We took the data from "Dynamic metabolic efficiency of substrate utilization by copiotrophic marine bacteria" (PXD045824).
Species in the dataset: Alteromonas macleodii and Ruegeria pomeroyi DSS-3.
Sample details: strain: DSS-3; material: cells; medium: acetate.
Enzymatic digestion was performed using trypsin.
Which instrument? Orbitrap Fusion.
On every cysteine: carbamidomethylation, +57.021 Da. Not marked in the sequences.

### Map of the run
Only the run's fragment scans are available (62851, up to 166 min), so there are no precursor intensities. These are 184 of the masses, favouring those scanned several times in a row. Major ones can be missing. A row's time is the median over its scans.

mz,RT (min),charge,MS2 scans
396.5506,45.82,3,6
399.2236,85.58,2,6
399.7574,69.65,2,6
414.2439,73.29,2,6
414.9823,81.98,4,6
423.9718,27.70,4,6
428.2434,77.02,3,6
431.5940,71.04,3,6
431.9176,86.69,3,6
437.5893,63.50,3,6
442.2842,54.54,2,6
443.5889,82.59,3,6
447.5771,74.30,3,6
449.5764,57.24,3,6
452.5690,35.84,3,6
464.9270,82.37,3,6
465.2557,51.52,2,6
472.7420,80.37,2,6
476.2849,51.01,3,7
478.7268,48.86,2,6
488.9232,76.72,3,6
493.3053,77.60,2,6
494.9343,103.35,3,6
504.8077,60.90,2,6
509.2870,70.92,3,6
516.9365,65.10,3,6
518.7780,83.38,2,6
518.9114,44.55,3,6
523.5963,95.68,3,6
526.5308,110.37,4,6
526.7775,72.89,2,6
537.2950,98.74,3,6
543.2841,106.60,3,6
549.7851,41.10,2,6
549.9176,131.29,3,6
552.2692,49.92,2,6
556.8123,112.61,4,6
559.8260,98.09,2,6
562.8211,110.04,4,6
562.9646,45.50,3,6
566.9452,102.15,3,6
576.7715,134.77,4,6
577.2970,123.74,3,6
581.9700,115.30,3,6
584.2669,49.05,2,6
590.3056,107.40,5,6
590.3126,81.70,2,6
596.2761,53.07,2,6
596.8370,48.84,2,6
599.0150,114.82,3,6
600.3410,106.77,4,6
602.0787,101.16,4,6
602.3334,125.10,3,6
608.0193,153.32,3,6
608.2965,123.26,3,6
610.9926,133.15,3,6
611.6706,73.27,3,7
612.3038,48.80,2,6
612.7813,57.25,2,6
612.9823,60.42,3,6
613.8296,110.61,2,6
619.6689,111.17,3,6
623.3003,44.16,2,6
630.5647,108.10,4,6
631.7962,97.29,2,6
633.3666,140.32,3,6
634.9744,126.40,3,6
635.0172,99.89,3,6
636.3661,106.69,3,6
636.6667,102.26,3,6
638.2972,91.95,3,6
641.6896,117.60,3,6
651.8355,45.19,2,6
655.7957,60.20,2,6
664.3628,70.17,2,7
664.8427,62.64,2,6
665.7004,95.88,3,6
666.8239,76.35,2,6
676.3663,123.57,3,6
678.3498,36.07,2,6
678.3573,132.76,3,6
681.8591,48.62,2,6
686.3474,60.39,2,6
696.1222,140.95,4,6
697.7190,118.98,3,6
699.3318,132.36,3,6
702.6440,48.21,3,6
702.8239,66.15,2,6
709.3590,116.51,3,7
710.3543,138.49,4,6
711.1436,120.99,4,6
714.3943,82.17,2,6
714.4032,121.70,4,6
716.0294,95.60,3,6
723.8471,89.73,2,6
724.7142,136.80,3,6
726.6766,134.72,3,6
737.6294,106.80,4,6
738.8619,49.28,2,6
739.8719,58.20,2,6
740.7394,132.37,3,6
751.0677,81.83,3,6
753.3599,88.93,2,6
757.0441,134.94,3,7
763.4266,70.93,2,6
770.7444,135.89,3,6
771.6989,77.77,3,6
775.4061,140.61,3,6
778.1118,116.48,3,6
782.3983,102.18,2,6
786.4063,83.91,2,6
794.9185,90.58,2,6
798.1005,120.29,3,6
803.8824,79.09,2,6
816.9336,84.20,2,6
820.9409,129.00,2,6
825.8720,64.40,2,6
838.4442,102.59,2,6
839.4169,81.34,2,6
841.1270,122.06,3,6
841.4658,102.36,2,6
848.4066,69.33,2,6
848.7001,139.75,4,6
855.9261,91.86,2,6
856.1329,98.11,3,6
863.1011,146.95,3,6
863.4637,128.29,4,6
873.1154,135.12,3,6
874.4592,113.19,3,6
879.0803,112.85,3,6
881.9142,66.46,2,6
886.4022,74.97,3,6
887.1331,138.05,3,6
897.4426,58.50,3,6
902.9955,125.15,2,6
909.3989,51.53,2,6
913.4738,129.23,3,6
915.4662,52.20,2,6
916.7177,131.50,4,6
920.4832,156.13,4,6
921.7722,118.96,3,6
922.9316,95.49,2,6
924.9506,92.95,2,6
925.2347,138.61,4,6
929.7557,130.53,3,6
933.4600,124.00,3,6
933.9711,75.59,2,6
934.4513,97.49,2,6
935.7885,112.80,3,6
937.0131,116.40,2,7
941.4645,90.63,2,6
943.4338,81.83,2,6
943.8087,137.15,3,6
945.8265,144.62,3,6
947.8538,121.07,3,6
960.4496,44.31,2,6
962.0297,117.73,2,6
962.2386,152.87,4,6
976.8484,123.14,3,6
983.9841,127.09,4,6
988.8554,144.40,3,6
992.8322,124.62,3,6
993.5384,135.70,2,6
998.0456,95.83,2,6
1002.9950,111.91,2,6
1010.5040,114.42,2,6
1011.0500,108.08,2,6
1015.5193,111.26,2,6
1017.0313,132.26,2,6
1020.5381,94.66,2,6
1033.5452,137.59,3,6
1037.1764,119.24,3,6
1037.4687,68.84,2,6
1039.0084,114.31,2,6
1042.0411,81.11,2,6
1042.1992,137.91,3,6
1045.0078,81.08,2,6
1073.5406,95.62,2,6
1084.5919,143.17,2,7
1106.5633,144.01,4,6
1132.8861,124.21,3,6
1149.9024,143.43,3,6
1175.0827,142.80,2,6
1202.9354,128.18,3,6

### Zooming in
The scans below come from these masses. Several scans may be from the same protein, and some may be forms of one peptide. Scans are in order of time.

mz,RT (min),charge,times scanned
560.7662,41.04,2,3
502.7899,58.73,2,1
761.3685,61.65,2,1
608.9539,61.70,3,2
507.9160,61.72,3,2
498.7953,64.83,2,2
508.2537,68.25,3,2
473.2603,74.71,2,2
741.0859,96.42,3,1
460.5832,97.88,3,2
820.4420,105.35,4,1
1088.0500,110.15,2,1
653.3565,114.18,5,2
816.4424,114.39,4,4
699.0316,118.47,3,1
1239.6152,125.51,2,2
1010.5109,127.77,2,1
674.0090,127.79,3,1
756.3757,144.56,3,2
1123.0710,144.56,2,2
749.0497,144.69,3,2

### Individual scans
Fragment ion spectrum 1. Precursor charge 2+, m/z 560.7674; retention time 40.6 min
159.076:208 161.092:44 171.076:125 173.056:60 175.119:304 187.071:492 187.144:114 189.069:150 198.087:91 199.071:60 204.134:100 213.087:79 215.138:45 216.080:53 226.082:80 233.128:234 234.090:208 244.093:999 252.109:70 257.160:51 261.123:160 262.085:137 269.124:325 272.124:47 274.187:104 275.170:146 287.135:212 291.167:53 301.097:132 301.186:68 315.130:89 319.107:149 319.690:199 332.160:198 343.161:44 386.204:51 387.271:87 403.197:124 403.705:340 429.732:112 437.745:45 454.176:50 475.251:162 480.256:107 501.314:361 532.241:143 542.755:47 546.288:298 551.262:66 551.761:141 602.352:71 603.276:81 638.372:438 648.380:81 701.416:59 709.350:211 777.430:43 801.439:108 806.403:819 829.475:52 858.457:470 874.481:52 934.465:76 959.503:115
Possible sequences:
#1 ADGAPYAAEAGK | firm
From: Valine--tRNA ligase (valS, Q5LP30)
Assigned peaks:
159.076,a2
173.056,internal-DG
187.071,b2
204.134,y2
226.082,b3-H2O
233.128,internal-PY-CO
244.093,b3
257.160,y3-H2O
261.123,internal-PY
272.124,internal-AAE
275.170,y3
287.135,a4
315.130,b4
332.160,internal-APY
343.161,internal-AAEA
386.204,y4-H2O
403.197,internal-APYA
403.705,y8²⁺
475.251,y5
532.241,internal-PYAAE
546.288,y6
551.761,prec-H2O²⁺
603.276,internal-PYAAEA
709.350,y7
806.403,y8
934.465,y10
Further peaks fit a co-eluting peptide: TSTGAVTTVGPK/2 at m/z 559.81, with y3 301.186, y6 602.352, y7 701.416, y9 829.475

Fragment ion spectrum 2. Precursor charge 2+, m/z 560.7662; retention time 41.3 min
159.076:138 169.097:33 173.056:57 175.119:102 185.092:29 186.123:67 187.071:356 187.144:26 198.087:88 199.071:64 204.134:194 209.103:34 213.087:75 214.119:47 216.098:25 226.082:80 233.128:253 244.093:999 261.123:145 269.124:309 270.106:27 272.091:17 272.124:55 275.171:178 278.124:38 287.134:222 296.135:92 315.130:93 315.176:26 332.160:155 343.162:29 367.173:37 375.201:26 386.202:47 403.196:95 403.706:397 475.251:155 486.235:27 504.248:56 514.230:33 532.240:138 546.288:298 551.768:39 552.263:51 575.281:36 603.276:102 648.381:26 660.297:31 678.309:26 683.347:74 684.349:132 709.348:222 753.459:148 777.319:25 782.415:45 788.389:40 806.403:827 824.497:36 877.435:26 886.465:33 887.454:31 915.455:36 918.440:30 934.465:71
The same precursor as scan 1. The peaks in common include that scan's y2, y3, y5, y6, y7, y8, y8²⁺ and y10.
Possible sequences:
#1 ADGAPYAAEAGK | firm
From: Valine--tRNA ligase (valS, Q5LP30)
Assigned peaks:
159.076,a2
169.097,internal-AP
173.056,internal-DG
186.123,y2-H2O
187.071,b2
204.134,y2
216.098,a3
226.082,b3-H2O
233.128,internal-PY-CO
244.093,b3
261.123,internal-PY
272.124,internal-AAE
275.171,y3
287.134,a4
315.130,b4
332.160,internal-APY
343.162,internal-AAEA
386.202,y4-H2O
403.196,internal-APYA
403.706,y8²⁺
475.251,y5
532.240,internal-PYAAE
546.288,y6
603.276,internal-PYAAEA
709.348,y7
788.389,y8-H2O
806.403,y8
877.435,y9
934.465,y10

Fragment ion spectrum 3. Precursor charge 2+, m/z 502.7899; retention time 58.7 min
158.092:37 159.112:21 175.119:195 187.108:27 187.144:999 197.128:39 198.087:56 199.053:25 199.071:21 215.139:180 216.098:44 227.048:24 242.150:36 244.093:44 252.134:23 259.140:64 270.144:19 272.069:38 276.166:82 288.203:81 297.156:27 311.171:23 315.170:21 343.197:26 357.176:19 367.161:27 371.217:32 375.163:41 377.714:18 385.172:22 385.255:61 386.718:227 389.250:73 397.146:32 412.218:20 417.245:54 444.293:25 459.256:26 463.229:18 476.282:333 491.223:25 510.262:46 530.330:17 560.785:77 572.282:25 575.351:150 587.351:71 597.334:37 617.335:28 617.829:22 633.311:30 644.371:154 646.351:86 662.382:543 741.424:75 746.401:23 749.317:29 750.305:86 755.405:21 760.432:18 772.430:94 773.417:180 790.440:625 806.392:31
Possible sequences:
#1 TLQSVSLTR | firm
From: Valine--tRNA ligase (valS, Q5LP30)
Assigned peaks:
158.092,y1-NH3
159.112,internal-SV-CO
175.119,y1
187.108,internal-SV
187.144,a2
197.128,b2-H2O
198.087,internal-QS-H2O
215.139,b2
216.098,internal-QS
242.150,internal-LQ
259.140,y2-NH3
276.166,y2
343.197,b3
386.718,y7-H2O²⁺
389.250,y3
412.218,b4-H2O
459.256,y4-NH3
476.282,y4
575.351,y5
644.371,y6-H2O
662.382,y6
772.430,y7-H2O
773.417,y7-NH3
790.440,y7
Further peaks fit a co-eluting peptide: GDAISDAVVR/2 at m/z 501.76, with b3 244.093, b4 357.176, y4 444.293, y6 646.351

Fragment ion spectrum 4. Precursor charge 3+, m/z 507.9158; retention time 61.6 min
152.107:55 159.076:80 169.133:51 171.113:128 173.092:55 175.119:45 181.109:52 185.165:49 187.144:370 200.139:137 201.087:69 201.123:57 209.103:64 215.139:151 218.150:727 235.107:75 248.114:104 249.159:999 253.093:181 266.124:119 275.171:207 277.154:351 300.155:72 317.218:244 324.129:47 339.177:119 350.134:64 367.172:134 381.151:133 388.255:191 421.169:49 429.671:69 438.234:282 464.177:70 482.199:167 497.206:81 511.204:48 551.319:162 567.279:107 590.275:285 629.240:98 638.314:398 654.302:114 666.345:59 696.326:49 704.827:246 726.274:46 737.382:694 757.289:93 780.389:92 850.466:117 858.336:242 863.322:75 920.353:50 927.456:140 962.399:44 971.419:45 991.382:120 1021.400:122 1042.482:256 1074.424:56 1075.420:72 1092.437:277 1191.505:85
Possible sequences:
#1 ITGAHDFNDYAVAK | firm
From: Valine--tRNA ligase (valS, Q5LP30)
Assigned peaks:
187.144,a2
200.139,y2-H2O
201.123,y2-NH3
215.139,b2
218.150,y2
266.124,internal-GAH
317.218,y3
324.129,internal-AHD
350.134,internal-DYA
367.172,internal-TGAH
381.151,internal-GAHD
388.255,y4
464.177,internal-NDYA
551.319,y5
590.275,y10²⁺
654.302,y12²⁺
666.345,y6
704.827,y13²⁺
780.389,y7
927.456,y8
971.419,b9
1042.482,y9
Further peaks fit a co-eluting peptide: YLVAEYGAK/2 at m/z 507.27, with y3 275.171, b2 277.154, y4 438.234, y5 567.279, y6 638.314, y7 737.382, y8 850.466

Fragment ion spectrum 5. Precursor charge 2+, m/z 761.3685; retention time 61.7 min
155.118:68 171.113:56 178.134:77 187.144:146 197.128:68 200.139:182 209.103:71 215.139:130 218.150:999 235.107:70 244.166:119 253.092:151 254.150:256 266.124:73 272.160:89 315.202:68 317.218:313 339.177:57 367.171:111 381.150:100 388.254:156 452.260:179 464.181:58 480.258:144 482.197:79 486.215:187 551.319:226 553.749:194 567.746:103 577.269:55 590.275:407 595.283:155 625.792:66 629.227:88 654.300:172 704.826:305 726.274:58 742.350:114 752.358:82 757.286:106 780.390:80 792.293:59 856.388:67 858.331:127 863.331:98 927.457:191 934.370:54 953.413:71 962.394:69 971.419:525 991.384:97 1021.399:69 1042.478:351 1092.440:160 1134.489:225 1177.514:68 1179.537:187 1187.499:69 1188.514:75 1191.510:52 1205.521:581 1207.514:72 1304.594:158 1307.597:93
Same neutral mass as scan 4, in a different charge state and at about the same time. Shared peaks include that scan's y4, y5, y7, y8, y9, y10²⁺, y12²⁺ and y13²⁺.
Possible sequences:
#1 ITGAHDFNDYAVAK | firm
From: Valine--tRNA ligase (valS, Q5LP30)
Assigned peaks:
171.113,internal-AV
187.144,a2
197.128,b2-H2O
200.139,y2-H2O
209.103,internal-AH
215.139,b2
218.150,y2
235.107,internal-YA
244.166,a3
253.092,internal-HD
254.150,b3-H2O
266.124,internal-GAH
272.160,b3
317.218,y3
367.171,internal-TGAH
381.150,internal-GAHD
388.254,y4
452.260,a5
480.258,b5
486.215,b9²⁺
551.319,y5
567.746,b10²⁺
577.269,b6-H2O
590.275,y10²⁺
595.283,b6
625.792,y11²⁺
654.300,y12²⁺
704.826,y13²⁺
742.350,b7
752.358,prec-H2O²⁺
780.390,y7
856.388,b8
927.457,y8
953.413,b9-H2O
971.419,b9
1042.478,y9
1134.489,b10
1179.537,y10
1187.499,b11-H2O
1205.521,b11
1304.594,b12
1307.597,y12

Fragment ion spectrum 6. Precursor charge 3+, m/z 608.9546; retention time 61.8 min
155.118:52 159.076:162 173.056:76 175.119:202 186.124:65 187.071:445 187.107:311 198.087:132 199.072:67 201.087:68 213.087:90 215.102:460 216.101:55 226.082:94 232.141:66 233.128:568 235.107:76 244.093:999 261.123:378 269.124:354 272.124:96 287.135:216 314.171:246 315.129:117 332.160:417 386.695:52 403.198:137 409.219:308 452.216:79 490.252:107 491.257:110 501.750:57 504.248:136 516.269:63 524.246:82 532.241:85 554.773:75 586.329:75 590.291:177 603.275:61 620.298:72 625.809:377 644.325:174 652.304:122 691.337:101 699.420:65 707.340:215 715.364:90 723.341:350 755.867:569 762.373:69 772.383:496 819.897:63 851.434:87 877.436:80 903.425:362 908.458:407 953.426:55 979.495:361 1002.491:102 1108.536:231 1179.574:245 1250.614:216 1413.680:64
Relative to scan 1, this peptide measures about 704.32 Da heavier. Shared peaks include that scan's b2, b3 and b4. Shifted by that mass: scan 1's y2 to 908.458 (y8 here), y3 to 979.495 (y9 here), y5 to 1179.574 (y11 here), y6 to 1250.614 (y12 here), y7 to 1413.680 (y13 here).
Possible sequences:
#1 ADGAPYAAEAGKAQDYAR | firm
From: Valine--tRNA ligase (valS, Q5LP30)
Assigned peaks:
159.076,a2
173.056,internal-DG
175.119,y1
186.124,internal-GK
187.071,b2
201.087,internal-AE
216.101,a3
226.082,b3-H2O
233.128,internal-PY-CO
235.107,internal-YA
244.093,b3
261.123,internal-PY
272.124,internal-AAE
287.135,a4
315.129,b4
332.160,internal-APY
403.198,internal-APYA
409.219,y3
490.252,y9²⁺
524.246,y4
532.241,internal-PYAAE
554.773,y10²⁺
590.291,y11²⁺
603.275,prec-NH3³⁺
625.809,y12²⁺
652.304,y5
707.340,y13²⁺
723.341,y6
755.867,y14²⁺
819.897,y16²⁺
851.434,y7
908.458,y8
979.495,y9
1108.536,y10
1179.574,y11
1250.614,y12
1413.680,y13

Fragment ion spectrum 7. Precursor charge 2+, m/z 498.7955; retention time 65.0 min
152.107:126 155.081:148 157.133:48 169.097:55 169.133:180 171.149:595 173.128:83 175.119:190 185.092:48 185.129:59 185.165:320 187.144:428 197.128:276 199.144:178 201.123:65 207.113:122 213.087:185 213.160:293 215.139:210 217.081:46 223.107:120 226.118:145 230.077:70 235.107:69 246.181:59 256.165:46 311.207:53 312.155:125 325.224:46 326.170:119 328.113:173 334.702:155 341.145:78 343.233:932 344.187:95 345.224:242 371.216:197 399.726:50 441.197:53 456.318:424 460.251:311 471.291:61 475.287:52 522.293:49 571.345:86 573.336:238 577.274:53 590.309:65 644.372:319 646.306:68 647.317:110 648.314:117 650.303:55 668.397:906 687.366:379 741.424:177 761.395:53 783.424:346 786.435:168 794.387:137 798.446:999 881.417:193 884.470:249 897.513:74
Possible sequences:
#1 VVGPALDAVR | firm
From: Valine--tRNA ligase (valS, Q5LP30)
Assigned peaks:
171.149,a2
175.119,y1
199.144,b2
226.118,internal-GPA
256.165,b3
345.224,y3
371.216,y7²⁺
399.726,y8²⁺
460.251,y4
573.336,y5
644.372,y6
741.424,y7
798.446,y8
897.513,y9
Further peaks fit a co-eluting peptide: LTDPDLPVK/2 at m/z 499.28, with b2 215.139, y2 246.181, y3 343.233, y4 456.318, y5 571.345, y6 668.397, y7 783.424, y8 884.470

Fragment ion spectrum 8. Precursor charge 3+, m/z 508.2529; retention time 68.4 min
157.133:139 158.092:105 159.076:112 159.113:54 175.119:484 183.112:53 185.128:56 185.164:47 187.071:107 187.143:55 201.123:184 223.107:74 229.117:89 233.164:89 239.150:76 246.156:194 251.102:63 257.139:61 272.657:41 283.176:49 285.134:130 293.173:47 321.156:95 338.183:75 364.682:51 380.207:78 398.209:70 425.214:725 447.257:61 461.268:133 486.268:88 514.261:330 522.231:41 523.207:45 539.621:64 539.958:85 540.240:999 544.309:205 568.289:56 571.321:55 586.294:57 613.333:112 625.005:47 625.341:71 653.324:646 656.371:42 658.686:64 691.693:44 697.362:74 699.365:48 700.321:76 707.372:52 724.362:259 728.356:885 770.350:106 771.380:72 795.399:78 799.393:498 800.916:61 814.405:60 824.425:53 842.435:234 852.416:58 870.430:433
Possible sequences:
#1 VREEVDAALDSYR | firm
From: Valine--tRNA ligase (valS, Q5LP30)
Assigned peaks:
157.133,internal-AL-CO
158.092,y1-NH3
159.076,internal-DA-CO
175.119,y1
185.128,internal-AL
187.071,internal-DA
201.123,internal-EV-CO
223.107,internal-SY-CO
229.117,internal-EV
239.150,b2-NH3
251.102,internal-SY
321.156,y2-NH3
338.183,y2
364.682,b6²⁺
425.214,y3
486.268,a4
514.261,b4
522.231,y4-H2O
540.240,y4
613.333,b5
653.324,y5
724.362,y6
728.356,b6
795.399,y7
799.393,b7
842.435,a8
852.416,b8-H2O
870.430,b8

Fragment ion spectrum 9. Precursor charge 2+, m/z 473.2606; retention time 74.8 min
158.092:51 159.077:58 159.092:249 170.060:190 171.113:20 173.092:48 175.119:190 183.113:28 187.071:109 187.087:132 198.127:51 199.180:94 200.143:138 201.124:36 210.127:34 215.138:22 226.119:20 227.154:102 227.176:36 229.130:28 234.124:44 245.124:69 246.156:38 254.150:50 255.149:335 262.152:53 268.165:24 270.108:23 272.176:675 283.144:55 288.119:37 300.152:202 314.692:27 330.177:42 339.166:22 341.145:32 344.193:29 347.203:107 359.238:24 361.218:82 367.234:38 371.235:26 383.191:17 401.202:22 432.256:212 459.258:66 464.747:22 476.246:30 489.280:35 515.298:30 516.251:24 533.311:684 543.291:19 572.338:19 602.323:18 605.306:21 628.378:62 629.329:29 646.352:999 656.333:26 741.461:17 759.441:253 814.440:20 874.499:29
Possible sequences:
#1 WIIGETAR | firm
From: Valine--tRNA ligase (valS, Q5LP30)
Assigned peaks:
158.092,y1-NH3
159.077,internal-GE-CO
159.092,immonium W
171.113,internal-IG
173.092,internal-TA
175.119,y1
187.071,internal-GE
199.180,internal-II-CO
227.176,internal-II
229.130,y2-NH3
246.156,y2
270.108,internal-GET-H2O
272.176,a2
288.119,internal-GET
330.177,y3-NH3
347.203,y3
401.202,internal-IGET
464.747,prec-NH3²⁺
476.246,y4
629.329,y6-NH3
646.352,y6
759.441,y7

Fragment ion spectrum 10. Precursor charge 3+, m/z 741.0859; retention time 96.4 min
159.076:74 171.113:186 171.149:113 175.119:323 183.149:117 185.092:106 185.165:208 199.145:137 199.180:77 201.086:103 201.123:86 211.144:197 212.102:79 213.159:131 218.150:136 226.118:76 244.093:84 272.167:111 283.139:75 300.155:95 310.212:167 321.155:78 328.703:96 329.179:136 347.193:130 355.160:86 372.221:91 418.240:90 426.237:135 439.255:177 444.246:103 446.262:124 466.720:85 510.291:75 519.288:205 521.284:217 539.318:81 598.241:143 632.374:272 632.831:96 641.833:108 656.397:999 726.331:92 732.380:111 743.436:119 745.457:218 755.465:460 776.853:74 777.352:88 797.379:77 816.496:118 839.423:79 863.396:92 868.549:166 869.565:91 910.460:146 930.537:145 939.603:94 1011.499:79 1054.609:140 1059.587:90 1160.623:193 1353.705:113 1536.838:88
Possible sequences:
#1 LGTTALKPGAEGADAIVPLVEAK | firm
From: Valine--tRNA ligase (valS, Q5LP30)
Assigned peaks:
159.076,internal-GT
171.113,b2
183.149,internal-PL-CO
185.165,internal-IV-CO
201.086,internal-AE
201.123,y2-NH3
211.144,internal-PL
213.159,internal-IV
218.150,y2
226.118,internal-PGA
244.093,internal-GAD
300.155,internal-DAI
310.212,internal-IVP
328.703,y6²⁺
329.179,y3-H2O
347.193,y3
355.160,internal-PGAE
426.237,b5-H2O
439.255,internal-PLVE
444.246,b5
446.262,y4
510.291,internal-PLVEA
539.318,b6-H2O
632.831,b14-H2O²⁺
641.833,b14²⁺
656.397,y6
755.465,y7
868.549,y8
1054.609,y10
1353.705,b15
1536.838,y16

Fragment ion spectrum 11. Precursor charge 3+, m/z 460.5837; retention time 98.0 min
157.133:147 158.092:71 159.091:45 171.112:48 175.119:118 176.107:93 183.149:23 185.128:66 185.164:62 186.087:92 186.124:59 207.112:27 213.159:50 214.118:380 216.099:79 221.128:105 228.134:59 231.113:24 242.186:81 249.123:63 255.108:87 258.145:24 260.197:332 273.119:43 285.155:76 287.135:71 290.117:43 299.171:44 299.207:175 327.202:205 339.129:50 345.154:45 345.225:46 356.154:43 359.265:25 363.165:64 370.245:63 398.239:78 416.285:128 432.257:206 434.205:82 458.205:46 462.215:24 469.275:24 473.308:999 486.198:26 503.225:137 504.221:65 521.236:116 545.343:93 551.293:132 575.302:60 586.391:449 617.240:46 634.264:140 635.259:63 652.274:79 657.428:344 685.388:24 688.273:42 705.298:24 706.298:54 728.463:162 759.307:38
Possible sequences:
#1 FTNASMAAIGGVLK | firm
From: Valine--tRNA ligase (valS, Q5LP30)
Assigned peaks:
157.133,internal-AI-CO
158.092,internal-NA-CO
171.112,internal-IG
185.128,internal-AI
185.164,internal-VL-CO
186.087,internal-NA
213.159,internal-VL
214.118,internal-GGV
216.099,internal-TN
221.128,a2
228.134,internal-IGG
231.113,b2-H2O
242.186,y2-H2O
249.123,b2
255.108,internal-NAS-H2O
260.197,y2
273.119,internal-NAS
287.135,internal-TNA
290.117,internal-ASM
299.171,internal-AIGG
327.202,internal-IGGV
345.154,b3-H2O
359.265,y3
363.165,b3
416.285,y4
434.205,b4
473.308,y5
503.225,b5-H2O
521.236,b5
586.391,y6
634.264,b6-H2O
652.274,b6
657.428,y7
705.298,b7-H2O
728.463,y8

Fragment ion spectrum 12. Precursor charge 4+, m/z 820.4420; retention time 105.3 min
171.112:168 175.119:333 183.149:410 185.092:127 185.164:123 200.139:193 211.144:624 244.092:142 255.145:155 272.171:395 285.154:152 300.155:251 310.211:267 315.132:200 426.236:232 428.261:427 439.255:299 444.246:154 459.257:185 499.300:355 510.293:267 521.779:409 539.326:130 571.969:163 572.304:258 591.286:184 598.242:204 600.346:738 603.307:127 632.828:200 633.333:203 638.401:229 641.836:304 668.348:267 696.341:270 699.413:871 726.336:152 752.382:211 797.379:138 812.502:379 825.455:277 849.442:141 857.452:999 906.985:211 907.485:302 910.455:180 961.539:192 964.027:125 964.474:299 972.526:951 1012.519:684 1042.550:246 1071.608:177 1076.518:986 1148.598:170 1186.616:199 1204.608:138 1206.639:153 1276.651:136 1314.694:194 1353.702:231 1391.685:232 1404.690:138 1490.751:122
Relative to scan 10, this peptide measures about 1057.50 Da heavier. The peaks in common include scan 10's b2, b5, b14²⁺ and b15. Moved by the same mass, divided by the ion's charge: that scan's y3 to 1404.690 (y12 here), y6²⁺ to 857.452 (y15²⁺ here).
Possible sequences:
#1 LGTTALKPGAEGADAIVPLVEAKPIM[+15.9949]QPFGDR | good
From: Valine--tRNA ligase (valS, Q5LP30)
Assigned peaks:
171.112,b2
175.119,y1
244.092,internal-GAD
300.155,internal-DAI
310.211,internal-IVP
315.132,internal-GAEG
426.236,b5-H2O
439.255,internal-PLVE
444.246,b5
510.293,internal-PLVEA
571.969,y15³⁺
572.304,y15³⁺ isotope
591.286,y5
632.828,b14-H2O²⁺
633.333,b14-H2O²⁺ isotope
641.836,b14²⁺
668.348,b15-H2O²⁺
752.382,y13²⁺
825.455,y15-CH4SO²⁺
857.452,y15²⁺
906.985,y16²⁺
907.485,y16²⁺ isotope
1012.519,y9-CH4SO
1076.518,y9
1204.608,y10
1353.702,b15
1404.690,y12
Further peaks fit a co-eluting peptide: LKGTQSYADIAGADVCIVTAGVPR/3 at m/z 821.42, with y2 272.171, y4 428.261, y5 499.300, y6 600.346, y7 699.413, b8 849.442, b9 964.474, y9 972.526, b11 1148.598, y11 1186.616, b13 1276.651, b14 1391.685, b15 1490.751

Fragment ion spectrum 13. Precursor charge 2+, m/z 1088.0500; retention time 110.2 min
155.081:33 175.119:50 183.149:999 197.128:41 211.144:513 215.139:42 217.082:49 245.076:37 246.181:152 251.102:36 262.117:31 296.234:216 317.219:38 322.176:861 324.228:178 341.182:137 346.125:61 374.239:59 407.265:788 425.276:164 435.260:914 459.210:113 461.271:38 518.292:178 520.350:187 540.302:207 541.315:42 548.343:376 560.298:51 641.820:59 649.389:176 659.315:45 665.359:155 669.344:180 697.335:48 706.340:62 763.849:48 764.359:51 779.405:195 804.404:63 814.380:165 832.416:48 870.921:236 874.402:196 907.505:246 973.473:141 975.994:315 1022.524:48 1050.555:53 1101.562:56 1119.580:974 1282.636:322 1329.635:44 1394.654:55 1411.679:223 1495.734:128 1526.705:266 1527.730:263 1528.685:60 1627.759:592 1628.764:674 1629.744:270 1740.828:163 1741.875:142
Possible sequences:
#1 [-17.0265]-QIPIITDEYPDKNFGSGAVK | firm
From: Valine--tRNA ligase (valS, Q5LP30)
Assigned peaks:
183.149,internal-IP-CO
197.128,a2
211.144,internal-IP
215.139,internal-IT
217.082,internal-TD
245.076,internal-DE
246.181,y2
262.117,internal-NF
317.219,y3
322.176,b3
324.228,internal-IPI
341.182,internal-PDK
346.125,internal-TDE
374.239,y4
407.265,a4
425.276,internal-PIIT
435.260,b4
459.210,internal-ITDE
461.271,y5
518.292,y6
520.350,a5
540.302,internal-PIITD
548.343,b5
560.298,y11²⁺
641.820,y12²⁺
649.389,b6
659.315,internal-PDKNFG
665.359,y7
669.344,internal-PIITDE
697.335,y13-H2O²⁺
706.340,y13²⁺
763.849,y14²⁺
779.405,y8
814.380,y15²⁺
870.921,y16²⁺
907.505,y9
975.994,y18²⁺
1022.524,y10
1101.562,y11-H2O
1119.580,y11
1282.636,y12
1394.654,y13-NH3
1411.679,y13
1526.705,y14
1627.759,y15
1628.764,y15 isotope
1740.828,y16

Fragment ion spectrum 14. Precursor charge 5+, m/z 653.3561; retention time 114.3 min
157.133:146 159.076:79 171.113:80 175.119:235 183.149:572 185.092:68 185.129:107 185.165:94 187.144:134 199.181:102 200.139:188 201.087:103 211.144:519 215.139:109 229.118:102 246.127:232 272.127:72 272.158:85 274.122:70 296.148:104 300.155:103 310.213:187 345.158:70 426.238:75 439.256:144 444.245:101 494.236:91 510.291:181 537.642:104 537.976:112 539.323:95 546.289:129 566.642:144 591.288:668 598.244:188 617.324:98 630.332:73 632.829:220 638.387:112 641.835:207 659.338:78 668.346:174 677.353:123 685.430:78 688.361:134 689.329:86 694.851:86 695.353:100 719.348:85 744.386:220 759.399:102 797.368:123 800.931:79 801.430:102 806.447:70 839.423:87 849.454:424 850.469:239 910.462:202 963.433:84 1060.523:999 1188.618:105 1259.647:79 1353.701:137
Against scan 12, the neutral mass is about 15.99 Da lighter. The peaks in common include scan 12's b2, b5, b14²⁺, b15, y1 and y5. Shifted by that mass, divided by the ion's charge: that scan's y9 to 1060.523, y10 to 1188.618, y13²⁺ to 744.386, y15²⁺ to 849.454, y15³⁺ to 566.642.
Possible sequences:
#1 LGTTALKPGAEGADAIVPLVEAKPIMQPFGDR | firm
From: Valine--tRNA ligase (valS, Q5LP30)
Assigned peaks:
157.133,internal-AL-CO
159.076,internal-GT
171.113,b2
175.119,y1
183.149,internal-PL-CO
185.129,internal-AL
200.139,internal-AK
201.087,internal-AE
211.144,internal-PL
229.118,internal-VE
272.158,b3
296.148,y5²⁺
300.155,internal-DAI
310.213,internal-IVP
426.238,b5-H2O
439.256,internal-PLVE
444.245,b5
494.236,y4
510.291,internal-PLVEA
539.323,b6-H2O
566.642,y15³⁺
591.288,y5
630.332,y11²⁺
632.829,b14-H2O²⁺
638.387,internal-PLVEAK
641.835,b14²⁺
668.346,b15-H2O²⁺
677.353,b15²⁺
685.430,b7
694.851,y12²⁺
695.353,y12²⁺ isotope
719.348,y6
744.386,y13²⁺
800.931,y14²⁺
801.430,y14²⁺ isotope
849.454,y15²⁺
1060.523,y9
1188.618,y10
1259.647,y11
1353.701,b15

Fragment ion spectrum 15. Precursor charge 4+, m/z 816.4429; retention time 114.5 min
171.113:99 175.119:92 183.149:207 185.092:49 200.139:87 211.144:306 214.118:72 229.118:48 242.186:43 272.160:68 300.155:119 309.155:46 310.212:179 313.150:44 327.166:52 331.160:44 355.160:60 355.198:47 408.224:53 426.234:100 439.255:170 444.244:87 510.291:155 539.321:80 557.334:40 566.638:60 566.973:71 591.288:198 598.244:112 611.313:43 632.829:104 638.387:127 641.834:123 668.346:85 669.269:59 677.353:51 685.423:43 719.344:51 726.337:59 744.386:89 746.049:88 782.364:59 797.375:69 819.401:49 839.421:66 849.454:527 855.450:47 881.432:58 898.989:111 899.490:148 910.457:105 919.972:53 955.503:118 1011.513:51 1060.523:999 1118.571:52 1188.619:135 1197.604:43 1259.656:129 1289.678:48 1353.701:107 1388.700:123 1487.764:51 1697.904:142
The same neutral mass as scan 14, in a different charge state and at about the same time. Recurring here: scan 14's y5, y6, y9, y10, y11, y13²⁺, y15²⁺ and y15³⁺.
Possible sequences:
#1 LGTTALKPGAEGADAIVPLVEAKPIMQPFGDR | firm
From: Valine--tRNA ligase (valS, Q5LP30)
Assigned peaks:
171.113,b2
175.119,y1
183.149,internal-PL-CO
200.139,internal-AK
211.144,internal-PL
229.118,internal-VE
242.186,internal-LK
272.160,b3
300.155,internal-DAI
310.212,internal-IVP
331.160,internal-GTTA
355.160,internal-PGAE
355.198,b4-H2O
426.234,b5-H2O
439.255,internal-PLVE
444.244,b5
510.291,internal-PLVEA
539.321,b6-H2O
557.334,b6
566.638,y15³⁺
566.973,y15³⁺ isotope
591.288,y5
632.829,b14-H2O²⁺
638.387,internal-PLVEAK
641.834,b14²⁺
668.346,b15-H2O²⁺
677.353,b15²⁺
685.423,b7
719.344,y6
744.386,y13²⁺
849.454,y15²⁺
898.989,y16²⁺
899.490,y16²⁺ isotope
1060.523,y9
1188.619,y10
1259.656,y11
1289.678,y25²⁺
1353.701,b15
1388.700,y12
1487.764,y13
1697.904,y15

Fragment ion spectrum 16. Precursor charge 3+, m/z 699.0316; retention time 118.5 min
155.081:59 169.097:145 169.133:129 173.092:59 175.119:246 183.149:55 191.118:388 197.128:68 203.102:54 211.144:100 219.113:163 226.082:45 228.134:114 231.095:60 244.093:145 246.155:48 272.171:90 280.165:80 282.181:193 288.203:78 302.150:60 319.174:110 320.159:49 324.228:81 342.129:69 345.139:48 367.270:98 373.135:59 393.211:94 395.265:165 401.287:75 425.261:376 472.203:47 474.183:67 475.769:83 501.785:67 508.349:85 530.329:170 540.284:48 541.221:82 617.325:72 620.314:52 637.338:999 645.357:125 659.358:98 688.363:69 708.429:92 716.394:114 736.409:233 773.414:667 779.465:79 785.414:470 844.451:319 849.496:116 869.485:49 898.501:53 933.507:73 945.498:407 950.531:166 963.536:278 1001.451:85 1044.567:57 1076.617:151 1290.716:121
Possible sequences:
#1 AFTENEIDVINLVPDHLR | firm
From: Valine--tRNA ligase (valS, Q5LP30)
Assigned peaks:
175.119,y1
191.118,a2
219.113,b2
288.203,y2
302.150,b3-H2O
319.174,y5²⁺
320.159,b3
345.139,internal-TEN
373.135,internal-ENE
425.261,y3
472.203,internal-NEID
474.183,internal-TENE
540.284,y4
620.314,y5-NH3
637.338,y5
736.409,y6
849.496,y7
963.536,y8
1001.451,b9-H2O
1076.617,y9
1290.716,y11
Further peaks fit a co-eluting peptide: APLIIEAANGPVTAGADEILR/3 at m/z 697.72, with b2 169.097, b3 282.181, b4 395.265, y3 401.287, b5 508.349, y4 530.329, y5 645.357, b7 708.429, y6 716.394, y7 773.414, b8 779.465, y8 844.451, y9 945.498, b10 950.531, y10 1044.567

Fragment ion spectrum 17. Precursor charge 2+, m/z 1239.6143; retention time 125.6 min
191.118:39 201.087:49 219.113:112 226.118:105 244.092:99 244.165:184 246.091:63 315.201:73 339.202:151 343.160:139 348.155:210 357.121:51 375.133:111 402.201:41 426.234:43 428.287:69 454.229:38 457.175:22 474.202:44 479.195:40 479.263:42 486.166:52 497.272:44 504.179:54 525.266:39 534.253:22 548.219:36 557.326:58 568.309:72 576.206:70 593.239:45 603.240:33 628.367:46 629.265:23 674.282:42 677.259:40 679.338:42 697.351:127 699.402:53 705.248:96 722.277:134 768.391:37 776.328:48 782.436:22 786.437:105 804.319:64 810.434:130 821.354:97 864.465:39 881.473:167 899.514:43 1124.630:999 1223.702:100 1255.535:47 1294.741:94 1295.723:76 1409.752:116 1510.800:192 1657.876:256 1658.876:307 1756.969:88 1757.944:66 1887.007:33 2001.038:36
Possible sequences:
#1 FAEMNEVFTDAVPQLSAAELAPK | firm
From: Valine--tRNA ligase (valS, Q5LP30)
Assigned peaks:
191.118,a2
201.087,internal-AE
219.113,b2
226.118,internal-PQ
244.092,internal-NE
244.165,y2
246.091,internal-MN
315.201,y3
339.202,internal-PQL
343.160,internal-NEV
348.155,b3
357.121,internal-EMN-H2O
375.133,internal-EMN
426.234,internal-PQLS
428.287,y4
474.202,internal-MNEV
479.195,b4
497.272,internal-PQLSA
504.179,internal-EMNE
557.326,y5
568.309,internal-PQLSAA
576.206,b5-NH3
593.239,b5
628.367,y6
699.402,y7
705.248,b6-NH3
722.277,b6
786.437,y8
804.319,b7-NH3
821.354,b7
899.514,y9
1124.630,y11
1223.702,y12
1255.535,b11
1294.741,y13
1409.752,y14
1510.800,y15
1657.876,y16
1658.876,y16 isotope
1756.969,y17

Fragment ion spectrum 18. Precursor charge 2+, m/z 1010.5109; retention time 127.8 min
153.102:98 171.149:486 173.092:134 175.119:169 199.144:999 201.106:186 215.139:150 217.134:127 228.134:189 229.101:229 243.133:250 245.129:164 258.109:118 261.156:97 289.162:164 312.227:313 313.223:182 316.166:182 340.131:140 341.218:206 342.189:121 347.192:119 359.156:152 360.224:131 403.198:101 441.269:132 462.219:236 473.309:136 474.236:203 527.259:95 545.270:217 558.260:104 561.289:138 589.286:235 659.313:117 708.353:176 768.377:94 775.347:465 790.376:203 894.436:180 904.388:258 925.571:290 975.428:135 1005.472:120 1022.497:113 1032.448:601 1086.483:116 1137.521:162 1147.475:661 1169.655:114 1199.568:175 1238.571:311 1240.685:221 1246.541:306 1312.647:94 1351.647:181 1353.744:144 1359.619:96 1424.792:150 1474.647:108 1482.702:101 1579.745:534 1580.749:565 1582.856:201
Possible sequences:
#1 VVIEPMLTDQWFVDAEK | firm
From: Valine--tRNA ligase (valS, Q5LP30)
Assigned peaks:
171.149,a2
199.144,b2
312.227,b3
347.192,y3
441.269,b4
462.219,y4
558.260,internal-PMLTD
561.289,y5
708.353,y6
790.376,y13²⁺
894.436,y7
1005.472,y8-NH3
1022.497,y8
1137.521,y9
1238.571,y10
1312.647,b11
1351.647,y11
1482.702,y12
1579.745,y13
1580.749,y13 isotope

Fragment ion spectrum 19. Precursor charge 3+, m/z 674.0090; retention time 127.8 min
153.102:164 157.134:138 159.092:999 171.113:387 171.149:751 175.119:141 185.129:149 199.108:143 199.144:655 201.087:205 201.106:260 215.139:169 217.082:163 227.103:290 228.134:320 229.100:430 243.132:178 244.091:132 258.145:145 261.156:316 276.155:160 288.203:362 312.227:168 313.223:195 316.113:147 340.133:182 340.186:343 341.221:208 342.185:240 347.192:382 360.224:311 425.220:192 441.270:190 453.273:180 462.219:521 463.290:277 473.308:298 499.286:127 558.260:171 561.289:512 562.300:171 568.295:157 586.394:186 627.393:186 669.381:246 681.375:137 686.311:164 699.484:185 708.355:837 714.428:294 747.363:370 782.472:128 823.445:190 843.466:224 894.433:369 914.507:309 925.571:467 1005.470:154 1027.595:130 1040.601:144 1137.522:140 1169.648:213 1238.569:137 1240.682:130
Same neutral mass as scan 18, in a different charge state and at about the same time. The peaks in common include that scan's b4, y3, y4, y5, y6, y7, y9 and y10.
Possible sequences:
#1 VVIEPMLTDQWFVDAEK | firm
From: Valine--tRNA ligase (valS, Q5LP30)
Assigned peaks:
159.092,immonium W
171.149,a2
199.144,b2
258.145,y2-H2O
276.155,y2
312.227,b3
316.113,internal-DAE
340.186,internal-IEP
342.185,internal-PML
347.192,y3
441.270,b4
462.219,y4
558.260,internal-PMLTD
561.289,y5
708.355,y6
894.433,y7
1005.470,y8-NH3
1137.522,y9
1238.569,y10

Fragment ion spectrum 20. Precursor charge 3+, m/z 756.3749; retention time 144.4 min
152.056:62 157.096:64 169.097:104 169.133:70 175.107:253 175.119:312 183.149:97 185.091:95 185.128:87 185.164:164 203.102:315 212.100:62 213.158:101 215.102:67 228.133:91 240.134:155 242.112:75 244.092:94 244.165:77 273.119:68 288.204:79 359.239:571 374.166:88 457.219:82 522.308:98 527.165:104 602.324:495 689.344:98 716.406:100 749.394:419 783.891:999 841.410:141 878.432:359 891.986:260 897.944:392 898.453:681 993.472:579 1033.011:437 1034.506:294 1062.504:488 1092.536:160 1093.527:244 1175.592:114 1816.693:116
Possible sequences:
#1 TTGNVIDPLEIVDEFGADALR + a sodium ion in place of a proton (+21.982 Da) (site open) | good
From: Valine--tRNA ligase (valS, Q5LP30)
Assigned peaks:
175.107,a2
175.119,y1
185.091,b2-H2O
185.128,internal-AL
185.164,internal-VI-CO
203.102,b2
213.158,internal-VI
215.102,internal-VD
242.112,b3-H2O
244.092,internal-GAD
273.119,internal-TGN
288.204,y2
359.239,y3
374.166,b4
602.324,y6
689.344,internal-PLE[+21.9819]IVD
749.394,y7
783.891,y14²⁺
841.410,y15²⁺
878.432,y8
897.944,y16²⁺
898.453,y16²⁺ isotope
993.472,y9
1033.011,y19²⁺
1034.506,a10
1062.504,b10
1092.536,y10
1175.592,b11

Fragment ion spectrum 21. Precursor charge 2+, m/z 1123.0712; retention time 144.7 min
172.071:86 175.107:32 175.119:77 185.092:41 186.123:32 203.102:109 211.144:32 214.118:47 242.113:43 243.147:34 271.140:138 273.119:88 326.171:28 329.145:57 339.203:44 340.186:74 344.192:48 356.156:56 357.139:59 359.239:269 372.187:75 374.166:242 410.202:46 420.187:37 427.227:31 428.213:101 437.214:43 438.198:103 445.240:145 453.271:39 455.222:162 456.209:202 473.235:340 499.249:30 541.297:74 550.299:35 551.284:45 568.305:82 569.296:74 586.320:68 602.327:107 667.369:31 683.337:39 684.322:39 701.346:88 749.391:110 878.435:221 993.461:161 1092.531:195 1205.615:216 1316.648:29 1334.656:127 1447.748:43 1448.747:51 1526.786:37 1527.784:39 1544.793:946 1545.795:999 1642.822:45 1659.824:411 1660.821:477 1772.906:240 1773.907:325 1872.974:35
Compared with scan 20, the neutral mass is about 21.98 Da lighter. The peaks in common include scan 20's b4, y1, y3, y6, y7, y8, y9 and y10.
Possible sequences:
#1 TTGNVIDPLEIVDEFGADALR | firm
From: Valine--tRNA ligase (valS, Q5LP30)
Assigned peaks:
172.071,internal-GN
175.107,a2
175.119,y1
185.092,b2-H2O
186.123,internal-NV-CO
203.102,b2
211.144,internal-PL
214.118,internal-NV
242.113,b3-H2O
271.140,internal-GNV
273.119,internal-TGN
326.171,internal-IDP
340.186,internal-PLE
356.156,b4-H2O
357.139,b4-NH3
359.239,y3
372.187,internal-TGNV
374.166,b4
445.240,a5
453.271,internal-PLEI
455.222,b5-H2O
456.209,b5-NH3
473.235,b5
568.305,b6-H2O
569.296,b6-NH3
586.320,b6
602.327,y6
667.369,internal-PLEIVD
683.337,b7-H2O
684.322,b7-NH3
701.346,b7
749.391,y7
878.435,y8
993.461,y9
1092.531,y10
1205.615,y11
1316.648,y12-H2O
1334.656,y12
1447.748,y13
1448.747,y13 isotope
1526.786,y14-H2O
1527.784,y14-H2O isotope
1544.793,y14
1545.795,y14 isotope
1659.824,y15
1660.821,y15 isotope
1772.906,y16
1773.907,y16 isotope

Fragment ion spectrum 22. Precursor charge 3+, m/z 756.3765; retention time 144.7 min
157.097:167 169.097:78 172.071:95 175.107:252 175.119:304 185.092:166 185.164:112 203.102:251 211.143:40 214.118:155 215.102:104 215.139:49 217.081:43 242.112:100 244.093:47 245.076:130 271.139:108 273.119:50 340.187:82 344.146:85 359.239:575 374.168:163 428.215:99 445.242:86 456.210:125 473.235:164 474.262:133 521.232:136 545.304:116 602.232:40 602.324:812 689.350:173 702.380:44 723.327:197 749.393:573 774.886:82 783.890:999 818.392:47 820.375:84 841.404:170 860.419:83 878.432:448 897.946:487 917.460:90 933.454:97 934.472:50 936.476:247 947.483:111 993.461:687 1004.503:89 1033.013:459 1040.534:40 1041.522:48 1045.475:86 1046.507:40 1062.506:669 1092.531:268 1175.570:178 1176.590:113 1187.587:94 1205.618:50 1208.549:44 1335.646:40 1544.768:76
Same precursor as scan 20 and at about the same time. A modification may sit on another residue here, which would move the fragments between the two sites. Shared peaks include that scan's y6, y7, y8, y9, y10, y15²⁺, y16²⁺ and y19²⁺.
Possible sequences:
#1 TTGNVIDPLEIVDEFGADALR and a sodium ion in place of a proton (+21.982 Da), position not fixed by the fragments | good
From: Valine--tRNA ligase (valS, Q5LP30)
Assigned peaks:
172.071,internal-GN
175.107,a2
175.119,y1
185.092,b2-H2O
203.102,b2
211.143,internal-PL
214.118,internal-NV
215.102,internal-VD
217.081,internal-DE-CO
242.112,b3-H2O
244.093,internal-GAD
245.076,internal-DE
271.139,internal-GNV
273.119,internal-TGN
340.187,internal-PLE
344.146,internal-VDE
359.239,y3
374.168,b4
445.242,a5
456.210,b5-NH3
473.235,b5
474.262,y4
545.304,y5
602.324,y6
723.327,b7
749.393,y7
820.375,b8
841.404,y15²⁺
860.419,y8-H2O
878.432,y8
897.946,y16²⁺
947.483,y17²⁺
993.461,y9
1004.503,y18²⁺
1033.013,y19²⁺
1045.475,b10-NH3
1062.506,b10
1092.531,y10
1205.618,y11

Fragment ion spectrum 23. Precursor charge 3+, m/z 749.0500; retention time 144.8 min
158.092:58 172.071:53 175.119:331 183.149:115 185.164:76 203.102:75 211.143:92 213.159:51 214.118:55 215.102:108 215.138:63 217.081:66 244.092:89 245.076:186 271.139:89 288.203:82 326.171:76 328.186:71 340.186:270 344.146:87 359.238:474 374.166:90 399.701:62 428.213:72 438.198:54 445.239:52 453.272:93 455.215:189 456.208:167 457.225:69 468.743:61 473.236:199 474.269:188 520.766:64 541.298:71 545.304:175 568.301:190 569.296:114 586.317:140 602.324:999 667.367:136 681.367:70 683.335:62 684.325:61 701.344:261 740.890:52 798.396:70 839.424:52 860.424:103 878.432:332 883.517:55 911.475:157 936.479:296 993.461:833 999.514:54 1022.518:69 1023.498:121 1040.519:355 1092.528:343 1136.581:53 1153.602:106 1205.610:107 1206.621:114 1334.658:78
The same neutral mass as scan 21, in a different charge state and at about the same time. Shared peaks include that scan's y1, y3, y6, y8, y9, y10, y11 and y12.
Possible sequences:
#1 TTGNVIDPLEIVDEFGADALR | firm
From: Valine--tRNA ligase (valS, Q5LP30)
Assigned peaks:
158.092,y1-NH3
172.071,internal-GN
175.119,y1
183.149,internal-PL-CO
185.164,internal-VI-CO
203.102,b2
211.143,internal-PL
213.159,internal-VI
214.118,internal-NV
215.102,internal-VD
217.081,internal-DE-CO
244.092,internal-GAD
245.076,internal-DE
271.139,internal-GNV
288.203,y2
326.171,internal-IDP
328.186,internal-VID
340.186,internal-PLE
344.146,internal-VDE
359.238,y3
374.166,b4
445.239,a5
453.272,internal-PLEI
455.215,internal-DPLE
456.208,b5-NH3
457.225,internal-EIVD
473.236,b5
474.269,y4
545.304,y5
568.301,b6-H2O
569.296,b6-NH3
586.317,b6
602.324,y6
667.367,internal-PLEIVD
683.335,b7-H2O
684.325,b7-NH3
701.344,b7
798.396,b8
860.424,y8-H2O
878.432,y8
911.475,b9
936.479,y17²⁺
993.461,y9
1022.518,b10-H2O
1023.498,b10-NH3
1040.519,b10
1092.528,y10
1136.581,b11-NH3
1153.602,b11
1205.610,y11
1206.621,y11 isotope
1334.658,y12

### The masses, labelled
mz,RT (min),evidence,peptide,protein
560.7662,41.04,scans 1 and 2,ADGAPYAAEAGK,valS
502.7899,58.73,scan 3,TLQSVSLTR,valS
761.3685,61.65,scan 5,ITGAHDFNDYAVAK,valS
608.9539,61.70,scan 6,ADGAPYAAEAGKAQDYAR,valS
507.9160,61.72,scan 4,ITGAHDFNDYAVAK,valS
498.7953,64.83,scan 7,VVGPALDAVR,valS
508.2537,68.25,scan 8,VREEVDAALDSYR,valS
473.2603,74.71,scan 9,WIIGETAR,valS
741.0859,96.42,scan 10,LGTTALKPGAEGADAIVPLVEAK,valS
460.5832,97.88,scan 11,FTNASMAAIGGVLK,valS
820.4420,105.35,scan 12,LGTTALKPGAEGADAIVPLVEAKPIM[+15.9949]QPFGDR,valS
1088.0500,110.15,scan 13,[-17.0265]-QIPIITDEYPDKNFGSGAVK,valS
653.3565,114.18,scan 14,LGTTALKPGAEGADAIVPLVEAKPIMQPFGDR,valS
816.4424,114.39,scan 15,LGTTALKPGAEGADAIVPLVEAKPIMQPFGDR,valS
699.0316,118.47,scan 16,AFTENEIDVINLVPDHLR,valS
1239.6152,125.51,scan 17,FAEMNEVFTDAVPQLSAAELAPK,valS
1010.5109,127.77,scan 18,VVIEPMLTDQWFVDAEK,valS
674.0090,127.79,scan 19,VVIEPMLTDQWFVDAEK,valS
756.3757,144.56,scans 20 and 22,TTGNVIDPLEIVDEFGADALR with a sodium ion in place of a proton (+21.982 Da); the site is not settled,valS
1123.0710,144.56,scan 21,TTGNVIDPLEIVDEFGADALR,valS
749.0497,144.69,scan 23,TTGNVIDPLEIVDEFGADALR,valS

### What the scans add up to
- Scans 1, 2, 3, 4, 5, 6, 7, 8, 9, 10, 11, 12, 13, 14, 15, 16, 17, 18, 19, 20, 21, 22 and 23: 15 peptides of Valine--tRNA ligase (valS, Q5LP30). These scans cover residues 291-324, 342-359, 362-379, 410-441, 444-470, 573-581, 665-699, 721-743 and 749-769 of its 1020 residues.